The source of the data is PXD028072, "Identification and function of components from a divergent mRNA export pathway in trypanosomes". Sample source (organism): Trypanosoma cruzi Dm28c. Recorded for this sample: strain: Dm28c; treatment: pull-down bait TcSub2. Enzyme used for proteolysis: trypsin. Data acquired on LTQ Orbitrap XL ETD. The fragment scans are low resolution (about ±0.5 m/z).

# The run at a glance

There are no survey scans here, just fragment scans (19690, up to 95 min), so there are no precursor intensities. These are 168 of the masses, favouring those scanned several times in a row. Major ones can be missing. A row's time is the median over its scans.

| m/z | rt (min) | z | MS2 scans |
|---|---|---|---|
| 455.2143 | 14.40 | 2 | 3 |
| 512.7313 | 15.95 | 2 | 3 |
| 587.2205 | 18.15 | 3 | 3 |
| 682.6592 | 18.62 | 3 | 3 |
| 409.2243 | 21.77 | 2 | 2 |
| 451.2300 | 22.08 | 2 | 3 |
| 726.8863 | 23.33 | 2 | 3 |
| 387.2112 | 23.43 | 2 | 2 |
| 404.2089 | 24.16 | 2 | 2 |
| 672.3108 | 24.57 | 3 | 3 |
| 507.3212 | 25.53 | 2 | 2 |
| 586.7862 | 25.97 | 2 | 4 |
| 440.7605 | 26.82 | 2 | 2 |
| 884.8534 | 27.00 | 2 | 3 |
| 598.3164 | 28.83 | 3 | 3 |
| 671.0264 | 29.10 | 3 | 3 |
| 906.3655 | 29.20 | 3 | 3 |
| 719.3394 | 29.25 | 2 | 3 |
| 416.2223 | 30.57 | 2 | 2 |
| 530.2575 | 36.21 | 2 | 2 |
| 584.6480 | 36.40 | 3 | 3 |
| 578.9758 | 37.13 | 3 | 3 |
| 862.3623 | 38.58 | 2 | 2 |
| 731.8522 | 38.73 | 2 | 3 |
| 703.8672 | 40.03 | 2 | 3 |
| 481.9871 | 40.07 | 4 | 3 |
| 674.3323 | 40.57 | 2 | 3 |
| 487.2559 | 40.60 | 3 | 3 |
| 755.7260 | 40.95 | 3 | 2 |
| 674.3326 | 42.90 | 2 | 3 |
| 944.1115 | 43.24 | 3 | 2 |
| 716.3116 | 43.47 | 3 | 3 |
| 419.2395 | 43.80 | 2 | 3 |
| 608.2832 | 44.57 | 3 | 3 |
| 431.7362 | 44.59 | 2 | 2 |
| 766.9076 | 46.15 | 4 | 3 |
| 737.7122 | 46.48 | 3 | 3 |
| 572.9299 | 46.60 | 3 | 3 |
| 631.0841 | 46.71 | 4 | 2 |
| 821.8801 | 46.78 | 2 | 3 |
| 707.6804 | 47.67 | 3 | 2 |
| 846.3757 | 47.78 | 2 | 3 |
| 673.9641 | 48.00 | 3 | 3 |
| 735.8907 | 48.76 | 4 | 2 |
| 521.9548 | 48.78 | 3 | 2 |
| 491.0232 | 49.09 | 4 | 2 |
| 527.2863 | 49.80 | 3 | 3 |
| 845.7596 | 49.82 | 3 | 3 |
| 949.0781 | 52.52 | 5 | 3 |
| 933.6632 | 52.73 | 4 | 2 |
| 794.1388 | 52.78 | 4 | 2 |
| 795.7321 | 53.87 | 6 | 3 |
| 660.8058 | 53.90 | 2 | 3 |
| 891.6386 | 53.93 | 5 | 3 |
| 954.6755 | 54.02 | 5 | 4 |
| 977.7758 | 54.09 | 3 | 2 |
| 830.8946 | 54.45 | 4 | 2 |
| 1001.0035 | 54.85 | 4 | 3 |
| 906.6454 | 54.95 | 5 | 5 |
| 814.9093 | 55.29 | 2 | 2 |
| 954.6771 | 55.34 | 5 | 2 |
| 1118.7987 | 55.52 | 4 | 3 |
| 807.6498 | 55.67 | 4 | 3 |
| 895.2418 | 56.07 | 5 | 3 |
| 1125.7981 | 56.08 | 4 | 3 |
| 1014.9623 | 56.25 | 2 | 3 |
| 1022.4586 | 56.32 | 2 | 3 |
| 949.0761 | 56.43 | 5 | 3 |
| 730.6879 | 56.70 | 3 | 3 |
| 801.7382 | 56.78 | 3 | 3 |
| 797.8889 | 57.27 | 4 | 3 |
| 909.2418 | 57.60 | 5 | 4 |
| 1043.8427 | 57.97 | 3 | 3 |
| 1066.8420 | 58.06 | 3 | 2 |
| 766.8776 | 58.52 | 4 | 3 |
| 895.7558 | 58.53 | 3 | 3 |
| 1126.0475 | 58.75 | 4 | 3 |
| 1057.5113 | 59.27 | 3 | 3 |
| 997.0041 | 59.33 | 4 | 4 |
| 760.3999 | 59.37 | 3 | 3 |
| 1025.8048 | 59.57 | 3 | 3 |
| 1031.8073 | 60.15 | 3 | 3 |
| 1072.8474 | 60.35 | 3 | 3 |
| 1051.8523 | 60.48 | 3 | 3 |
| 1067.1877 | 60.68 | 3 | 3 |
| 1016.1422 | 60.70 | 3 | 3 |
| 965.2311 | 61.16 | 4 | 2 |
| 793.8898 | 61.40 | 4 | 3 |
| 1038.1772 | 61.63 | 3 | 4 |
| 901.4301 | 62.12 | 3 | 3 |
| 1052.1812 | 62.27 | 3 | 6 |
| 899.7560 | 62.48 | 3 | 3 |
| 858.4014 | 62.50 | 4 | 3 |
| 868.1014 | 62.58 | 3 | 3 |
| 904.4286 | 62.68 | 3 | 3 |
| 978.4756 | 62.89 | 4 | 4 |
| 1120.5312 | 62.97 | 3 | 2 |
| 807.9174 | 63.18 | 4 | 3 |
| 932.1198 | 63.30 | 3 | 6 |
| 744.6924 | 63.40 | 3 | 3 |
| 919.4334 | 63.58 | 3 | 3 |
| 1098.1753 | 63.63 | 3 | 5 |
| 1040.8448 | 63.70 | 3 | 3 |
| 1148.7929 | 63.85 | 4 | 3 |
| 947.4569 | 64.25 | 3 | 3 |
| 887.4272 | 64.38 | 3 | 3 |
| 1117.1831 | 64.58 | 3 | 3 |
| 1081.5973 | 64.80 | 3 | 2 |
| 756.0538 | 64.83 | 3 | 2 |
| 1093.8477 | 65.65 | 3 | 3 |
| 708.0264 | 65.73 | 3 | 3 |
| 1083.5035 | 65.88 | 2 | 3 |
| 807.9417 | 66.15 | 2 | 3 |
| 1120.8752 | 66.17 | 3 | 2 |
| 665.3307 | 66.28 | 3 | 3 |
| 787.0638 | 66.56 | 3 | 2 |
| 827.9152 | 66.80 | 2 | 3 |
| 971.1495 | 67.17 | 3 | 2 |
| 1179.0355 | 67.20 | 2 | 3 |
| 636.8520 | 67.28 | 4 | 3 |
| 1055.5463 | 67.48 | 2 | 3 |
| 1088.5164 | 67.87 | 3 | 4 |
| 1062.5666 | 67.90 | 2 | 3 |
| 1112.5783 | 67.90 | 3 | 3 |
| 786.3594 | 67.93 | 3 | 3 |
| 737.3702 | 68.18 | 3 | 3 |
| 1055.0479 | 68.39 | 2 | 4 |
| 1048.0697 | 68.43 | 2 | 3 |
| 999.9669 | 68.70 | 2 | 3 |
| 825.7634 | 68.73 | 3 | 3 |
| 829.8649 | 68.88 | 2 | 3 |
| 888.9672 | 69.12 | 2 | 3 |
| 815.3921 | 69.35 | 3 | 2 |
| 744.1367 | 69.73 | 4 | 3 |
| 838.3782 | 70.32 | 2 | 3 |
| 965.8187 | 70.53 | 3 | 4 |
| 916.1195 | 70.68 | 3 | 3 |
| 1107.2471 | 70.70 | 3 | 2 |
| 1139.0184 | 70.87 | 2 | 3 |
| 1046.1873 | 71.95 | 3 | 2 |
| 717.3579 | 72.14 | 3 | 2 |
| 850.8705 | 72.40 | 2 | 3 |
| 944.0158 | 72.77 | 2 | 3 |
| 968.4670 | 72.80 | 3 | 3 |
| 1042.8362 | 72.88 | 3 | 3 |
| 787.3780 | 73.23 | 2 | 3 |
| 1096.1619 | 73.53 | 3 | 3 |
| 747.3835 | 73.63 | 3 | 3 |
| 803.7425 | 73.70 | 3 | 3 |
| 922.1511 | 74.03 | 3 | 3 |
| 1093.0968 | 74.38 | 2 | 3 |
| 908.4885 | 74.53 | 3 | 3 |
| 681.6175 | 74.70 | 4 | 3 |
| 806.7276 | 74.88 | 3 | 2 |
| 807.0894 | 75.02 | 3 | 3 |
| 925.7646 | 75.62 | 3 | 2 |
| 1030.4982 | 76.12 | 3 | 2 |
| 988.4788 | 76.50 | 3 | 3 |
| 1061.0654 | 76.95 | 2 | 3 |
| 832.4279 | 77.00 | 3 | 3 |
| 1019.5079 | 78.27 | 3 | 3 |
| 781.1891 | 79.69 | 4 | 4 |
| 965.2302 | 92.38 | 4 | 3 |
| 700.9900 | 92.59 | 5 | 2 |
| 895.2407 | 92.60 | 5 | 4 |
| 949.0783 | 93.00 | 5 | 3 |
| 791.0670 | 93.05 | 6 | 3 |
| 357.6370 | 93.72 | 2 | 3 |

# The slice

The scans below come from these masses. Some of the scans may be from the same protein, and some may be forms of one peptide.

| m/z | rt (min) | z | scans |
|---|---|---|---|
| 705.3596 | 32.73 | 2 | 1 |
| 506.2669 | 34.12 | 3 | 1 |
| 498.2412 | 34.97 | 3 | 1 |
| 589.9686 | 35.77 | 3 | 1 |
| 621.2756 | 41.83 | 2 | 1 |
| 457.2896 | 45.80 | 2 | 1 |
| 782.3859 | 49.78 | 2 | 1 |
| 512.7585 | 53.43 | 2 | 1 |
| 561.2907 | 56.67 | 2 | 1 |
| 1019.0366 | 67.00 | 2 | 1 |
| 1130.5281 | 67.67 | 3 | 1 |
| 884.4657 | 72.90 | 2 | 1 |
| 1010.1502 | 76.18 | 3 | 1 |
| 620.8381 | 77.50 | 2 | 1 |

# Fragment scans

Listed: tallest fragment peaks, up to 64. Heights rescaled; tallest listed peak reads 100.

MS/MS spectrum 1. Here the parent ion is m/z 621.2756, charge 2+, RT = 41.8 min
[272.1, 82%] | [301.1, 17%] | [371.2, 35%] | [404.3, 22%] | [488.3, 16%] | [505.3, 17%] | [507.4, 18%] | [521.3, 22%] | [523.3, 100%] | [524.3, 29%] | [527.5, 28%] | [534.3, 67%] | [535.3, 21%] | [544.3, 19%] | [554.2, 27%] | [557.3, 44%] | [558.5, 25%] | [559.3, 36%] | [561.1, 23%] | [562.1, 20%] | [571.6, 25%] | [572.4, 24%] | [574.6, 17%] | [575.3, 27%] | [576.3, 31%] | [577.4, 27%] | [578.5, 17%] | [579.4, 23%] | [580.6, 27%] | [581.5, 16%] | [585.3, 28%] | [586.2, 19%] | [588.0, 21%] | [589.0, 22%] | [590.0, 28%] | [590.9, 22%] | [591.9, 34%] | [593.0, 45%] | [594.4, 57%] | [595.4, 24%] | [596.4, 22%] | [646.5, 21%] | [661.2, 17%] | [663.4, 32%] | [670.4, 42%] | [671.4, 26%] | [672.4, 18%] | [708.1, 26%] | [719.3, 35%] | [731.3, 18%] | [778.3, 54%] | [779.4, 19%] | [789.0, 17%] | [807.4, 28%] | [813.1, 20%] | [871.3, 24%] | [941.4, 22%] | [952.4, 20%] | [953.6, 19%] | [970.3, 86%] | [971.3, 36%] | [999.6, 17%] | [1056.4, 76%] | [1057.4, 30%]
Assigned peaks:
y2 +PR 272.1
y3 +V 371.2
y4 +Y 534.3
y5 +E 663.4
y6 +D 778.3
y7 +Y 941.4
y8 +D 1056.4
y9(2+) +Q 593.0
b3 +GQD 301.1
b7 871.3
b8 +V 970.3
b5-18 561.1
b8-18 952.4
y4 M+1 535.3
y6 M+1 779.4
b8 M+1 971.3
y8 M+1 1057.4
Rank 1: GQDYDEYVPR
Confidence in the match: 99%

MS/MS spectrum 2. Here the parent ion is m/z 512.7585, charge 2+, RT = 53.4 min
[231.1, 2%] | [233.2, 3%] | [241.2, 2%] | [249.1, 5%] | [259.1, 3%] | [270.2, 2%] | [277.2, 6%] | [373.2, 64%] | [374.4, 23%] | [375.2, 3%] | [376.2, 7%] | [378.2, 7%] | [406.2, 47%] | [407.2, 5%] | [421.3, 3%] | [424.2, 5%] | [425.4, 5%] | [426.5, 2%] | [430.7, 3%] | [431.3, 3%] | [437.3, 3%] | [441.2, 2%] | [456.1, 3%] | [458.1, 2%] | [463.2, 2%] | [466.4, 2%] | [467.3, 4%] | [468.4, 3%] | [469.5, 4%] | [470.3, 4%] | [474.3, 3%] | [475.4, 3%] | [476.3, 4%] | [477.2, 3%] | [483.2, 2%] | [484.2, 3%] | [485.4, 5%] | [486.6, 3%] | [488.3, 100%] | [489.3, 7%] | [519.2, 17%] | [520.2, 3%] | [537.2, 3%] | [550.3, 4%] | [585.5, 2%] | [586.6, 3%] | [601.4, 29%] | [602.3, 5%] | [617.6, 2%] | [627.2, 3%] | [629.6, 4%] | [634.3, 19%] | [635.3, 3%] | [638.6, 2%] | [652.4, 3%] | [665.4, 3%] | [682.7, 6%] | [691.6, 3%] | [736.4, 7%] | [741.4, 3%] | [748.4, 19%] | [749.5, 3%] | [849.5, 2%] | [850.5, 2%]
Assigned peaks:
y3 +PTR 373.2
y4 +D 488.3
y5 +I 601.4
y6 +F 748.4
b2 +EF 277.2
b3 +F 424.2
b4 +I 537.2
b5 +D 652.4
y4-18 470.3
b3-18 406.2
b4-18 519.2
b5-18 634.3
a2 249.1
y3 M+1 374.4
b3-18 M+1 407.2
y4 M+1 489.3
b4-18 M+1 520.2
y5 M+1 602.3
b5-18 M+1 635.3
Rank 1: EFFIDPTR
Confidence in the match: 99%

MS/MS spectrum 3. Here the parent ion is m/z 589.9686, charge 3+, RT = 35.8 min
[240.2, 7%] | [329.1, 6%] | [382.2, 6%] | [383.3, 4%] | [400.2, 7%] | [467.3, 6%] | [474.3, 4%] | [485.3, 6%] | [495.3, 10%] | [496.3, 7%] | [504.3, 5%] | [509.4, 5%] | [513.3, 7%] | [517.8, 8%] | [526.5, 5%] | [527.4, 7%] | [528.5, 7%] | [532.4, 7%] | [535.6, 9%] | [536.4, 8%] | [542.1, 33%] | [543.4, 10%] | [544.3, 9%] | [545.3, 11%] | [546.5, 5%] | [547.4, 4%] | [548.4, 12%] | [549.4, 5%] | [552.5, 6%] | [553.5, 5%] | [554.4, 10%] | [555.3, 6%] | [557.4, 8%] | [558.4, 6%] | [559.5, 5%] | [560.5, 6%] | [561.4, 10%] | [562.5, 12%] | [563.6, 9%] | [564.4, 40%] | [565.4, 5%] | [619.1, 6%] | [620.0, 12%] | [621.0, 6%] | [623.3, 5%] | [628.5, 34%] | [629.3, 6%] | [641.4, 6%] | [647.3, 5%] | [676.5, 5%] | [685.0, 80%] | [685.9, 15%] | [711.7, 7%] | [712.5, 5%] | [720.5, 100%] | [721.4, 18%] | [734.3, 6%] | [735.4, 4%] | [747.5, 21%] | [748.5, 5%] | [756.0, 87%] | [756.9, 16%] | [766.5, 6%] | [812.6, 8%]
Assigned peaks:
y4 548.4
y5 +V 647.3
y6 +S 734.3
y8(2+) +AQ 467.3
y9(2+) +H 535.6
y10(2+) +G 564.4
y11(2+) +Q 628.5
y12(2+) +L 685.0
y13(2+) +A 720.5
y14(2+) +A 756.0
y15(2+) +I 812.6
y15(3+) 542.1
b4 329.1
b5 +A 400.2
b6 +L 513.3
b7 +Q 641.4
b12(2+) 561.4
b3-18 240.2
b6-18 495.3
y4 M+1 549.4
Rank 1: GSIAALQGHAQSVNC(cam)VR
Confidence in the match: 99%

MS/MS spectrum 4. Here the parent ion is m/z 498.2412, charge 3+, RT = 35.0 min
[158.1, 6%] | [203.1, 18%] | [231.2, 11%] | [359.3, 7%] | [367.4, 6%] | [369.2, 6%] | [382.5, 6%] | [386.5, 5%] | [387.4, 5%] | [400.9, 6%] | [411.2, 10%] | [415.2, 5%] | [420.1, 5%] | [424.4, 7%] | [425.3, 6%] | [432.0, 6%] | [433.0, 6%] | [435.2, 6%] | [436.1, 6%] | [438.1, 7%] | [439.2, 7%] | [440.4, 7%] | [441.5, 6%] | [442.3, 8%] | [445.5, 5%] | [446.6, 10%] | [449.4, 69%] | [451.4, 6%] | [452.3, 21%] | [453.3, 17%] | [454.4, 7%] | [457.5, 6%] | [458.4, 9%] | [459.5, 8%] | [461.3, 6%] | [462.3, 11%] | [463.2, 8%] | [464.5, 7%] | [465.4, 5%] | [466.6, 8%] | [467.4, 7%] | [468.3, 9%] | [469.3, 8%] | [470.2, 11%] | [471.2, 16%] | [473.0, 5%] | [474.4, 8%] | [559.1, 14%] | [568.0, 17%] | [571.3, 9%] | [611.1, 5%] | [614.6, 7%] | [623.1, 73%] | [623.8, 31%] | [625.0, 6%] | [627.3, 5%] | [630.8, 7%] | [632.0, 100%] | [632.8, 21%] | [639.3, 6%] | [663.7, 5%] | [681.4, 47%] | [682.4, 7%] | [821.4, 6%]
Assigned peaks:
y4 442.3
y5 +E 571.3
y7 +SY 821.4
y7(2+) 411.2
y8(2+) +A 446.6
y10(2+) +EI 568.0
y11(2+) +Q 632.0
y12(2+) +V 681.4
b2 +MV 231.2
b3 +Q 359.3
y11-18(2+) 623.1
b4-18 470.2
b4-17 471.2
a2 203.1
Rank 1: MVQEIASYEAHSK
Confidence in the match: 98%

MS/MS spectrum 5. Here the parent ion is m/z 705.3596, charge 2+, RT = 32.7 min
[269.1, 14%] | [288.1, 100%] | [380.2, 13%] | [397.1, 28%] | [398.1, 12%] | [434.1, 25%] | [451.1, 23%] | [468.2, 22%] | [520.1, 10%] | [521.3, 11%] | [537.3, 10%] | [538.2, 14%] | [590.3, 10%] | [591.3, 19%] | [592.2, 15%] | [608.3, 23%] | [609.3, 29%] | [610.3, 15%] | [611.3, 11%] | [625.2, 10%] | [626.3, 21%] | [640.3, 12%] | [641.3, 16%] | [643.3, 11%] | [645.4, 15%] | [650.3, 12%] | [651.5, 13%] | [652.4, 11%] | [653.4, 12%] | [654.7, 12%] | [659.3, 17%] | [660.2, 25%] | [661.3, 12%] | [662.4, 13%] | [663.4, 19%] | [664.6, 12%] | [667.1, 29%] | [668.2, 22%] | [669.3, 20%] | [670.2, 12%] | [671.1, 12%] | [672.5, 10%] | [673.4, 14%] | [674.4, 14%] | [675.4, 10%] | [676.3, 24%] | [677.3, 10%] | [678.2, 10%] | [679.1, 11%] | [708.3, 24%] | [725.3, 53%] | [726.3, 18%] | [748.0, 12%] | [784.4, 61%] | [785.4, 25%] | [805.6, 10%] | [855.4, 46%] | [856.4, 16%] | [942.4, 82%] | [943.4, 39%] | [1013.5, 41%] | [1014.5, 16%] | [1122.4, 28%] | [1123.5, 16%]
Assigned peaks:
y2 +IR 288.1
y7 784.4
y8 +A 855.4
y9 +S 942.4
y10 +A 1013.5
b3 +PGN 269.1
b4 +Q 397.1
b5 +A 468.2
b7 +SA 626.3
b8 +V 725.3
b12 1122.4
b4-17 380.2
b5-17 451.1
b6-18 537.3
b6-17 538.2
b7-18 608.3
b8-17 708.3
b8 M+1 726.3
y7 M+1 785.4
y8 M+1 856.4
y9 M+1 943.4
y10 M+1 1014.5
Rank 1: PGNQASAVPQGDIR
Confidence in the match: 99%

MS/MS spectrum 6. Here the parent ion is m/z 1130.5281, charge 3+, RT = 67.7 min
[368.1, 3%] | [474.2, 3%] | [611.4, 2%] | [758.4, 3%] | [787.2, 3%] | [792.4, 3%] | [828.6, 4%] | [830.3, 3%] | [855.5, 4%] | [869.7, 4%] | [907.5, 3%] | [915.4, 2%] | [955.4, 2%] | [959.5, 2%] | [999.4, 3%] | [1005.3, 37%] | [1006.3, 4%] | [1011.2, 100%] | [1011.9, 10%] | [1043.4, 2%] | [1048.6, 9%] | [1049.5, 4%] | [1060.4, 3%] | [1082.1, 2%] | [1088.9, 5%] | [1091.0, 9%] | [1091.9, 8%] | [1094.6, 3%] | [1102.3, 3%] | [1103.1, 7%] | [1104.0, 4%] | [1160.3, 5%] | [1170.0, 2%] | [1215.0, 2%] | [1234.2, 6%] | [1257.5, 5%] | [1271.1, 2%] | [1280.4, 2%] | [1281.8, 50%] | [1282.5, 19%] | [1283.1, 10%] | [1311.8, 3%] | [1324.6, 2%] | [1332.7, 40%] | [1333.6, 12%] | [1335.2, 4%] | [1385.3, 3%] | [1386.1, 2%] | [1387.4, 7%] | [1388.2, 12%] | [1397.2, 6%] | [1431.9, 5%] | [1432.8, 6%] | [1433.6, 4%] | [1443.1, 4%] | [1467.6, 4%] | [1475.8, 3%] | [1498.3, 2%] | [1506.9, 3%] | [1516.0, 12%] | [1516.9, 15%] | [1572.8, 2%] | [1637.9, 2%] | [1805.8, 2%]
Assigned peaks:
y4 474.2
y5 +H 611.4
y6 +F 758.4
y9 +NTS 1060.4
y22(2+) 1281.8
y25(2+) +AQT 1431.9
y27(2+) +PA 1516.0
y28(3+) +L 1048.6
b9-18 907.5
Rank 1: DMLPAAQTPFNPSTALC(cam)TQWVNTSFHPDSR
Confidence in the match: 90%

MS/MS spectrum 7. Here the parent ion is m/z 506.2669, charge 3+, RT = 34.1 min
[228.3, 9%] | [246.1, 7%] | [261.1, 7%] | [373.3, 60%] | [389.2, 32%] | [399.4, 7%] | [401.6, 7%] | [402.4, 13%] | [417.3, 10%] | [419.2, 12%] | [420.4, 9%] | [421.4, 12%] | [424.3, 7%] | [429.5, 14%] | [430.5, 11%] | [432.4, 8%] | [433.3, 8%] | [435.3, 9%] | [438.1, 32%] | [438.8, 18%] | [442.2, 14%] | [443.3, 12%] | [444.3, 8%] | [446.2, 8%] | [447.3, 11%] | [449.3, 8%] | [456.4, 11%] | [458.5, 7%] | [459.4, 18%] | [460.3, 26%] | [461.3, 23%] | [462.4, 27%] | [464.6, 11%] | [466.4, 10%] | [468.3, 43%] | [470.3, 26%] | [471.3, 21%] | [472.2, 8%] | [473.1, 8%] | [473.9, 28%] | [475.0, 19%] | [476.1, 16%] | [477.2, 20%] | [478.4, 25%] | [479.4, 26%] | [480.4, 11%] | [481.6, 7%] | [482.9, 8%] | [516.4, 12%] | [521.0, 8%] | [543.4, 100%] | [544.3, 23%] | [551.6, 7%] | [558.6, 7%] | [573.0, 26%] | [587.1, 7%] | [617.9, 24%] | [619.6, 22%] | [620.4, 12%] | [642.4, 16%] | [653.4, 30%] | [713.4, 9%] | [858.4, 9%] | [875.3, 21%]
Assigned peaks:
y3 +PTR 373.3
y5 +GL 543.4
y6 +V 642.4
y7 +A 713.4
y10(2+) +PTE 521.0
y12(2+) +GH 617.9
y13(2+) +A 653.4
b5 477.2
b9 875.3
b9(2+) 438.1
b11(2+) +VG 516.4
b12(2+) +L 573.0
y14(3+) or y4-18 468.3
y5 M+1 544.3
Rank 1: NPAGHPTEAVGLPTR
Confidence in the match: 99%

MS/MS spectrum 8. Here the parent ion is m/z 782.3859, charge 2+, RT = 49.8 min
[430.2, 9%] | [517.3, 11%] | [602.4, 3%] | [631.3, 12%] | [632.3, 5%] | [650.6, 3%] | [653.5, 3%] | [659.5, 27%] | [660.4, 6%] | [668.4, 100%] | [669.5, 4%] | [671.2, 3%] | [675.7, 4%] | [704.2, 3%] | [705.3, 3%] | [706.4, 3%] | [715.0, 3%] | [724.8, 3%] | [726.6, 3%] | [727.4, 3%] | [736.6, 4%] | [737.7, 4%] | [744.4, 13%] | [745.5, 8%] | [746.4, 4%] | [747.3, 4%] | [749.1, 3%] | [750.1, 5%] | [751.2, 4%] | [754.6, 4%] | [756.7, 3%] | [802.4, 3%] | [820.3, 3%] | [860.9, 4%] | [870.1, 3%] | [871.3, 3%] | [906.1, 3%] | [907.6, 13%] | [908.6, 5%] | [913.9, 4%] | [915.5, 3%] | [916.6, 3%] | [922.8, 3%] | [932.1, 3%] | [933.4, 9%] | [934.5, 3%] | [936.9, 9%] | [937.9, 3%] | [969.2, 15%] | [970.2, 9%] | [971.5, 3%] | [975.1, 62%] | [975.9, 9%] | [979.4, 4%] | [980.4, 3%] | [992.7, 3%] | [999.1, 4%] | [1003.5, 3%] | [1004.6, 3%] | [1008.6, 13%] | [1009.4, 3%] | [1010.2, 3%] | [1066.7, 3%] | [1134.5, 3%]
Assigned peaks:
y4 430.2
y5 +S 517.3
y6 +N 631.3
y7 +L 744.4
y8 +Y 907.6
y9 +T 1008.6
y12(2+) +PTE 668.4
b7 820.3
b8 +L 933.4
b10 +NS 1134.5
y7-17 727.4
y12-18(2+) 659.5
b7-18 802.4
b8-18 915.5
y6 M+1 632.3
y7 M+1 745.5
y8 M+1 908.6
b8 M+1 934.5
y9 M+1 1009.4
Rank 1: DLPTETYLNSPASR
Confidence in the match: 99%

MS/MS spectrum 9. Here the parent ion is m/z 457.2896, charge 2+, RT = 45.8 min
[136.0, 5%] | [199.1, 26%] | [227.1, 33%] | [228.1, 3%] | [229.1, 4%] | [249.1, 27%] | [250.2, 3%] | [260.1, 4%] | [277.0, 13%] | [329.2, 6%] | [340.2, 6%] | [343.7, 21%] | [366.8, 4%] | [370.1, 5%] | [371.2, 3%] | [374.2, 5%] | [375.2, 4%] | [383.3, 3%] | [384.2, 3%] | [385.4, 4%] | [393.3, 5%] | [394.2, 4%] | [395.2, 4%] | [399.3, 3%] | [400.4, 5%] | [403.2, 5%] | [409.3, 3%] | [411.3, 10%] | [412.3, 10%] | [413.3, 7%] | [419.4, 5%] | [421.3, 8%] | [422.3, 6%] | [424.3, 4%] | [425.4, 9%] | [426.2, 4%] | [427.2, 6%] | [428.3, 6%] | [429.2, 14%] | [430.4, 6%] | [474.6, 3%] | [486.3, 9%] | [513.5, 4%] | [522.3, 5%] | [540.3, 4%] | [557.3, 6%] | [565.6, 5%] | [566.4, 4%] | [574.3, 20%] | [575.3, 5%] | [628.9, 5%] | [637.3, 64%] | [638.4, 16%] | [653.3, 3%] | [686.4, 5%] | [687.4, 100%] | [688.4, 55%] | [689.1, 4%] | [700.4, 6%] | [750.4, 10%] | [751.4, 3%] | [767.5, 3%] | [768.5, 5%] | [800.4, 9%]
Assigned peaks:
y3 +INK 374.2
y5 +EA 574.3
y6 +L 687.4
y7 +L 800.4
b2 +IL 227.1
b3 +L 340.2
b5 +EA 540.3
b6 +I 653.3
b7 +N 767.5
y5-17 557.3
b5-18 522.3
b7-17 750.4
a2 199.1
y5 M+1 575.3
y6 M+1 688.4
b7-17 M+1 751.4
Rank 1: ILLEAINK
Confidence in the match: 50%
Not ruled out: IILEAINK 50%

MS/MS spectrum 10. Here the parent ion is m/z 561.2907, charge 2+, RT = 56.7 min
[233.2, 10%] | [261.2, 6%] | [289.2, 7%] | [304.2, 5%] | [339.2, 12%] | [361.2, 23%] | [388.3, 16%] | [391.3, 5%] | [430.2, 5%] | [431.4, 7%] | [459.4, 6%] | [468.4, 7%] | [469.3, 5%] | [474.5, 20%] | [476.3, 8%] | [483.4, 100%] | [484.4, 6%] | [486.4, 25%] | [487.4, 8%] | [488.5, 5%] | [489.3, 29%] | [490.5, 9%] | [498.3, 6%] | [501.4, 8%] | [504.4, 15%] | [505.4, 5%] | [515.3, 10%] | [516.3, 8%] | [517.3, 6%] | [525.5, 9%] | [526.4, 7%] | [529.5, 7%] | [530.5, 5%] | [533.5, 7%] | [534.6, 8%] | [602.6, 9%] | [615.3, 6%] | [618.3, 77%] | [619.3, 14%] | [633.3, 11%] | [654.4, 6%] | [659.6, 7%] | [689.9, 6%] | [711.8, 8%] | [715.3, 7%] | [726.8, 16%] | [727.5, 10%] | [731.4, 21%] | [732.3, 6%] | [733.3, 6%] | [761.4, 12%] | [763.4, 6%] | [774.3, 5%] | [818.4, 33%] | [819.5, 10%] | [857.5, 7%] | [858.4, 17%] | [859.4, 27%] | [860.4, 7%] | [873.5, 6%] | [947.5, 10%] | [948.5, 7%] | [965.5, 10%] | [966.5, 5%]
Assigned peaks:
y2 +WR 361.2
y3 +Q 489.3
y4 +E 618.3
y5 +L 731.4
y6 +S 818.4
y7 +F 965.5
y7(2+) 483.4
b3 +GVF 304.2
b4 +S 391.3
b5 +L 504.4
b6 +E 633.3
b7 +Q 761.4
b8 +W 947.5
b5-18 486.4
b6-18 615.3
a5 476.3
b5-18 M+1 487.4
y3 M+1 490.5
b5 M+1 505.4
y4 M+1 619.3
y5 M+1 732.3
y6 M+1 819.5
y7 M+1 966.5
Rank 1: GVFSLEQWR
Confidence in the match: 85%
Not ruled out: GVFSIEQWR 15%

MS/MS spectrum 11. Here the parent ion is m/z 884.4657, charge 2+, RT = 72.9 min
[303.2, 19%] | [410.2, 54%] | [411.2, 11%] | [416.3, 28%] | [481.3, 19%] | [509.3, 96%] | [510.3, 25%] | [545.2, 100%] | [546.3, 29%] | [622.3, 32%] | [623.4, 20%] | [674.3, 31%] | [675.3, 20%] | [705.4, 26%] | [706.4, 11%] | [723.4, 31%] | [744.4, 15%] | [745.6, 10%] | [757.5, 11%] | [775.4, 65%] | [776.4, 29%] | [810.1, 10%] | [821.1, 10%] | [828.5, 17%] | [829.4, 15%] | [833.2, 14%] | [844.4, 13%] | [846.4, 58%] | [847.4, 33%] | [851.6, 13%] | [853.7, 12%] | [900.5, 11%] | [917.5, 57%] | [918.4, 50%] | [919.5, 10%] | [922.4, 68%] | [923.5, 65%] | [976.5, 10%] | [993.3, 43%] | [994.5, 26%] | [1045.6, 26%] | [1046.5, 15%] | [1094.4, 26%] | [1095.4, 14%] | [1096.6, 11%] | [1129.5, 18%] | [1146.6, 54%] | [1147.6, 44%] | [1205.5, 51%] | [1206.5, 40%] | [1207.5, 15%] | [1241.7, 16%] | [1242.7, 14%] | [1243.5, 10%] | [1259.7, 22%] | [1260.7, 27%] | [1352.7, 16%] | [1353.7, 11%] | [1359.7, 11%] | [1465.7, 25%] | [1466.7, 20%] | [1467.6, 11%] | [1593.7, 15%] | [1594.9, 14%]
Assigned peaks:
y2 +QR 303.2
y3 +L 416.3
y4 +E 545.2
y5 +E 674.3
y6 +T 775.4
y7 +A 846.4
y8 +A 917.5
y9 +Q 1045.6
y10 +T 1146.6
y11 +L 1259.7
y13(2+) +QV 744.4
b4 410.2
b5 +V 509.3
b6 +L 622.3
b7 +T 723.4
b8 +Q 851.6
b9 +A 922.4
b11 +AT 1094.4
b13 +EE 1352.7
b14 +L 1465.7
b15 +Q 1593.7
y7-18 828.5
y10-17 1129.5
y11-18 1241.7
b7-18 705.4
b10-17 976.5
b12-18 1205.5
a5 481.3
b4 M+1 411.2
b5 M+1 510.3
y4 M+1 546.3
y6 M+1 776.4
y7 M+1 847.4
y9 M+1 1046.5
b11 M+1 1095.4
y10 M+1 1147.6
b12-18 M+1 1206.5
y11-18 M+1 1242.7
b13 M+1 1353.7
b14 M+1 1466.7
Rank 1: (pyro)-QGLQVLTQAATEELQR
Confidence in the match: 99%

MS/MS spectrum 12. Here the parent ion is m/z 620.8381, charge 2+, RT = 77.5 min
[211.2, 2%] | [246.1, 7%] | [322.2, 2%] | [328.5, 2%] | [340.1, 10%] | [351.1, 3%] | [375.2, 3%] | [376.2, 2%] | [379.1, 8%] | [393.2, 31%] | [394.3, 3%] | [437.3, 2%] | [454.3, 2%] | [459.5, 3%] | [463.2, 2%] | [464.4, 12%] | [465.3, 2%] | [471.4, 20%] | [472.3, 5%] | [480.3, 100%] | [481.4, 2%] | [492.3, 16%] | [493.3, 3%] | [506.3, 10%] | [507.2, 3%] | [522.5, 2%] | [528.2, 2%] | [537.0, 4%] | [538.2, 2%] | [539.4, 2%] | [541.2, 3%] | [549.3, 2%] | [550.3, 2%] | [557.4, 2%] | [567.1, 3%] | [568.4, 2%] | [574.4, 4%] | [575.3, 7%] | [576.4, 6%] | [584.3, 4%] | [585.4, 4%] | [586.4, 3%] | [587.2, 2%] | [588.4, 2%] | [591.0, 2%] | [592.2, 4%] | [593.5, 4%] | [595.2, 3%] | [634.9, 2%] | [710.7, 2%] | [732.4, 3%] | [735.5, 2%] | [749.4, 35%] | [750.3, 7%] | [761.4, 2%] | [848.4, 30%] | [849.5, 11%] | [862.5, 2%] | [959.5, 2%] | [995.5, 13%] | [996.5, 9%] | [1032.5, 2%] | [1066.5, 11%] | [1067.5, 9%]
Assigned peaks:
y2 +AR 246.1
y3 +F 393.2
y4 +I 506.3
y6 +EN 749.4
y7 +L 862.5
y8(2+) +P 480.3
b4 379.1
b5 +L 492.3
b7 +EN 735.5
b8 +I 848.4
b9 +F 995.5
b10 +A 1066.5
y6-17 732.4
y8-18(2+) 471.4
a4 351.1
y3 M+1 394.3
b5 M+1 493.3
y4 M+1 507.2
y6 M+1 750.3
b8 M+1 849.5
b9 M+1 996.5
b10 M+1 1067.5
Rank 1: (pyro)-QGLPLENIFAR
Confidence in the match: 99%

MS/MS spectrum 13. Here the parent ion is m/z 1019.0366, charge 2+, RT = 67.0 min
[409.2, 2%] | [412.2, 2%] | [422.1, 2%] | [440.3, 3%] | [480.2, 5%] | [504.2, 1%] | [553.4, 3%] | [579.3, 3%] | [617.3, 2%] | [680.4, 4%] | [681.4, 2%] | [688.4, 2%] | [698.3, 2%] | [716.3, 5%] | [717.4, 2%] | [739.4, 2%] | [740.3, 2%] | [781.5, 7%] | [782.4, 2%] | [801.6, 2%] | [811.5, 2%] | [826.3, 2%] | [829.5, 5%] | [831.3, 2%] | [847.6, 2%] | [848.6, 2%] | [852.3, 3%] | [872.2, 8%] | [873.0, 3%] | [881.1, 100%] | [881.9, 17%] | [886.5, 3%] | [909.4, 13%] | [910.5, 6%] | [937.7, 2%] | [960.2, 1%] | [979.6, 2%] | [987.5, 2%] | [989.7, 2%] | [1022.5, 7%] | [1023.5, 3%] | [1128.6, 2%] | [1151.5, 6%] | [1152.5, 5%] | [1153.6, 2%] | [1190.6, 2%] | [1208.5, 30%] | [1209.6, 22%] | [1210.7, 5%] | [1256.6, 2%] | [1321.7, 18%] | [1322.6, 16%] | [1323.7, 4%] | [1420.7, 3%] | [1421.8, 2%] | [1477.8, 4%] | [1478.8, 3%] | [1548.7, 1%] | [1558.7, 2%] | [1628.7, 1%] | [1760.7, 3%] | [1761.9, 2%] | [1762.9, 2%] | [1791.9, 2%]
Assigned peaks:
y3 +YAR 409.2
y4 +A 480.2
y5 +V 579.3
y6 +T 680.4
y7 +T 781.5
y8 +Q 909.4
y9 +I 1022.5
y10 +E 1151.5
y11 +G 1208.5
y12 +L 1321.7
y13 +V 1420.7
y14 +G 1477.8
y17 +PDA 1760.7
y17(2+) 881.1
y18(2+) +I 937.7
b7 716.3
b8 +L 829.5
b9 +G 886.5
b11 +EI 1128.6
b12 +Q 1256.6
b17 1791.9
y11-18 1190.6
b7-18 698.3
b8-18 811.5
a7 688.4
a8 801.6
y6 M+1 681.4
b7 M+1 717.4
y7 M+1 782.4
y8 M+1 910.5
y9 M+1 1023.5
y10 M+1 1152.5
y11 M+1 1209.6
y12 M+1 1322.6
y13 M+1 1421.8
y14 M+1 1478.8
y17 M+1 1761.9
Rank 1: YIPDAGVLGEIQTTVAYAR
Confidence in the match: 99%

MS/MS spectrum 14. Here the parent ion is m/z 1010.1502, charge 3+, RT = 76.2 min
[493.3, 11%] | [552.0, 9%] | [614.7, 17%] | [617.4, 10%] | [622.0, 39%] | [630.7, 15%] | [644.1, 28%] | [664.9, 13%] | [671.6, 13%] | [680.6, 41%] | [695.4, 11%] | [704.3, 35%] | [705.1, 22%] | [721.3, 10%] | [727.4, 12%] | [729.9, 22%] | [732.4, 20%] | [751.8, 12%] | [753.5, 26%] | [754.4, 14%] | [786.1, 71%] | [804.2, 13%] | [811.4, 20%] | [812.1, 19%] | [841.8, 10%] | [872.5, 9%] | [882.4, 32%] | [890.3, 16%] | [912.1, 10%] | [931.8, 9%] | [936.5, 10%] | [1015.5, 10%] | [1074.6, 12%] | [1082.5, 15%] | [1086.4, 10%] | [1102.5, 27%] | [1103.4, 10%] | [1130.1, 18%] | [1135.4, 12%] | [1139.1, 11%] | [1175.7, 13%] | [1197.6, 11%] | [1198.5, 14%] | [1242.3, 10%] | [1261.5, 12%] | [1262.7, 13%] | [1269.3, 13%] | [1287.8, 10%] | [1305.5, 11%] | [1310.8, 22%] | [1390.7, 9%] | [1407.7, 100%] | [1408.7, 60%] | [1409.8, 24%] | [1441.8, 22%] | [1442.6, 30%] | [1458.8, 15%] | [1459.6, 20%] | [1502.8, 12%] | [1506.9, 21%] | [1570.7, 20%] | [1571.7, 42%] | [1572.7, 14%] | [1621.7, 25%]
Assigned peaks:
y4 493.3
y6 +FL 753.5
y7 +E 882.4
y9 +TV 1082.5
y10 +D 1197.6
y11 +L 1310.8
y12 +P 1407.7
y13 +Y 1570.7
y13(2+) 786.1
b5 617.4
b6 +D 732.4
b8 +SA 890.3
b10 +IV 1102.5
b10(2+) 552.0
b12(2+) +SA 630.7
b13(2+) +V 680.6
b14 +V 1458.8
b14(2+) 729.9
b15 +Y 1621.7
b15(2+) 811.4
y12-17 1390.7
b19-18(2+) 1015.5
y12(2+) or a6 704.3
b26(2+) or y26-18(2+) 1441.8
y6 M+1 754.4
b10 M+1 1103.4
y12 M+1 1408.7
Rank 1: KDEEDDSAIVSAVVYPLDTVEFLC(cam)GEK
Confidence in the match: 99%

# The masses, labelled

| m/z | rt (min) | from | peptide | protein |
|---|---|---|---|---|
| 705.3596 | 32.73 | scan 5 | PGNQASAVPQGDIR | Putative retrotransposon hot spot (RHS) protein (A0A2V2VV79) |
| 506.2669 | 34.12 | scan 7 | NPAGHPTEAVGLPTR | Putative retrotransposon hot spot (RHS) protein (A0A2V2VV79) |
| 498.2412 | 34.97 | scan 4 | MVQEIASYEAHSK | Uncharacterized protein (V5DD51) |
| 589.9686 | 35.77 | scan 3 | GSIAALQGHAQSVNC(cam)VR | Uncharacterized protein (V5DD51) |
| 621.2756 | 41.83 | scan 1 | GQDYDEYVPR | Uncharacterized protein (V5DD51) |
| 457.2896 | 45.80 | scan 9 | ILLEAINK (I or L uncertain) | Putative retrotransposon hot spot (RHS) protein (A0A2V2VV79) |
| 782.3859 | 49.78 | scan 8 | DLPTETYLNSPASR | Putative retrotransposon hot spot (RHS) protein (A0A2V2VV79) |
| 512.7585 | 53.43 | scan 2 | EFFIDPTR | Putative retrotransposon hot spot (RHS) protein (A0A2V2VV79) |
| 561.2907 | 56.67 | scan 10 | GVFSLEQWR | Putative retrotransposon hot spot (RHS) protein (A0A2V2VV79) |
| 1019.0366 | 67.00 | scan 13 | YIPDAGVLGEIQTTVAYAR | Putative retrotransposon hot spot (RHS) protein (A0A2V2VV79) |
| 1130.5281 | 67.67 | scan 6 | DMLPAAQTPFNPSTALC(cam)TQWVNTSFHPDSR | Uncharacterized protein (V5DD51) |
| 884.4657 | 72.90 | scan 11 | (pyro)-QGLQVLTQAATEELQR | Cytoskeleton-associated protein CAP5.5 (V5DES7) |
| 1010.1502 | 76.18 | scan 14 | KDEEDDSAIVSAVVYPLDTVEFLC(cam)GEK | Cytoskeleton-associated protein CAP5.5 (V5DES7) |
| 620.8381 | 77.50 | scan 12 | (pyro)-QGLPLENIFAR | Putative retrotransposon hot spot (RHS) protein (A0A2V2VV79) |

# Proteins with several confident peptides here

- Scans 1, 3, 4 and 6: 4 peptides of Uncharacterized protein (TCDM_06308, V5DD51). These scans cover residues 21-30, 73-102, 276-292 and 316-328 of its 441 residues.
- Scans 2, 5, 7, 8, 9, 10, 12 and 13: 8 peptides of Putative retrotransposon hot spot (RHS) protein (C4B63_7g444, A0A2V2VV79). These scans cover residues 2-15, 133-140, 145-153, 242-249, 395-413, 965-978 and 1053-1078 of its 1229 residues.
- Scans 11 and 14: 2 peptides of Cytoskeleton-associated protein CAP5.5 (TCDM_05540, V5DES7). These scans cover residues 134-160 and 178-193 of its 792 residues.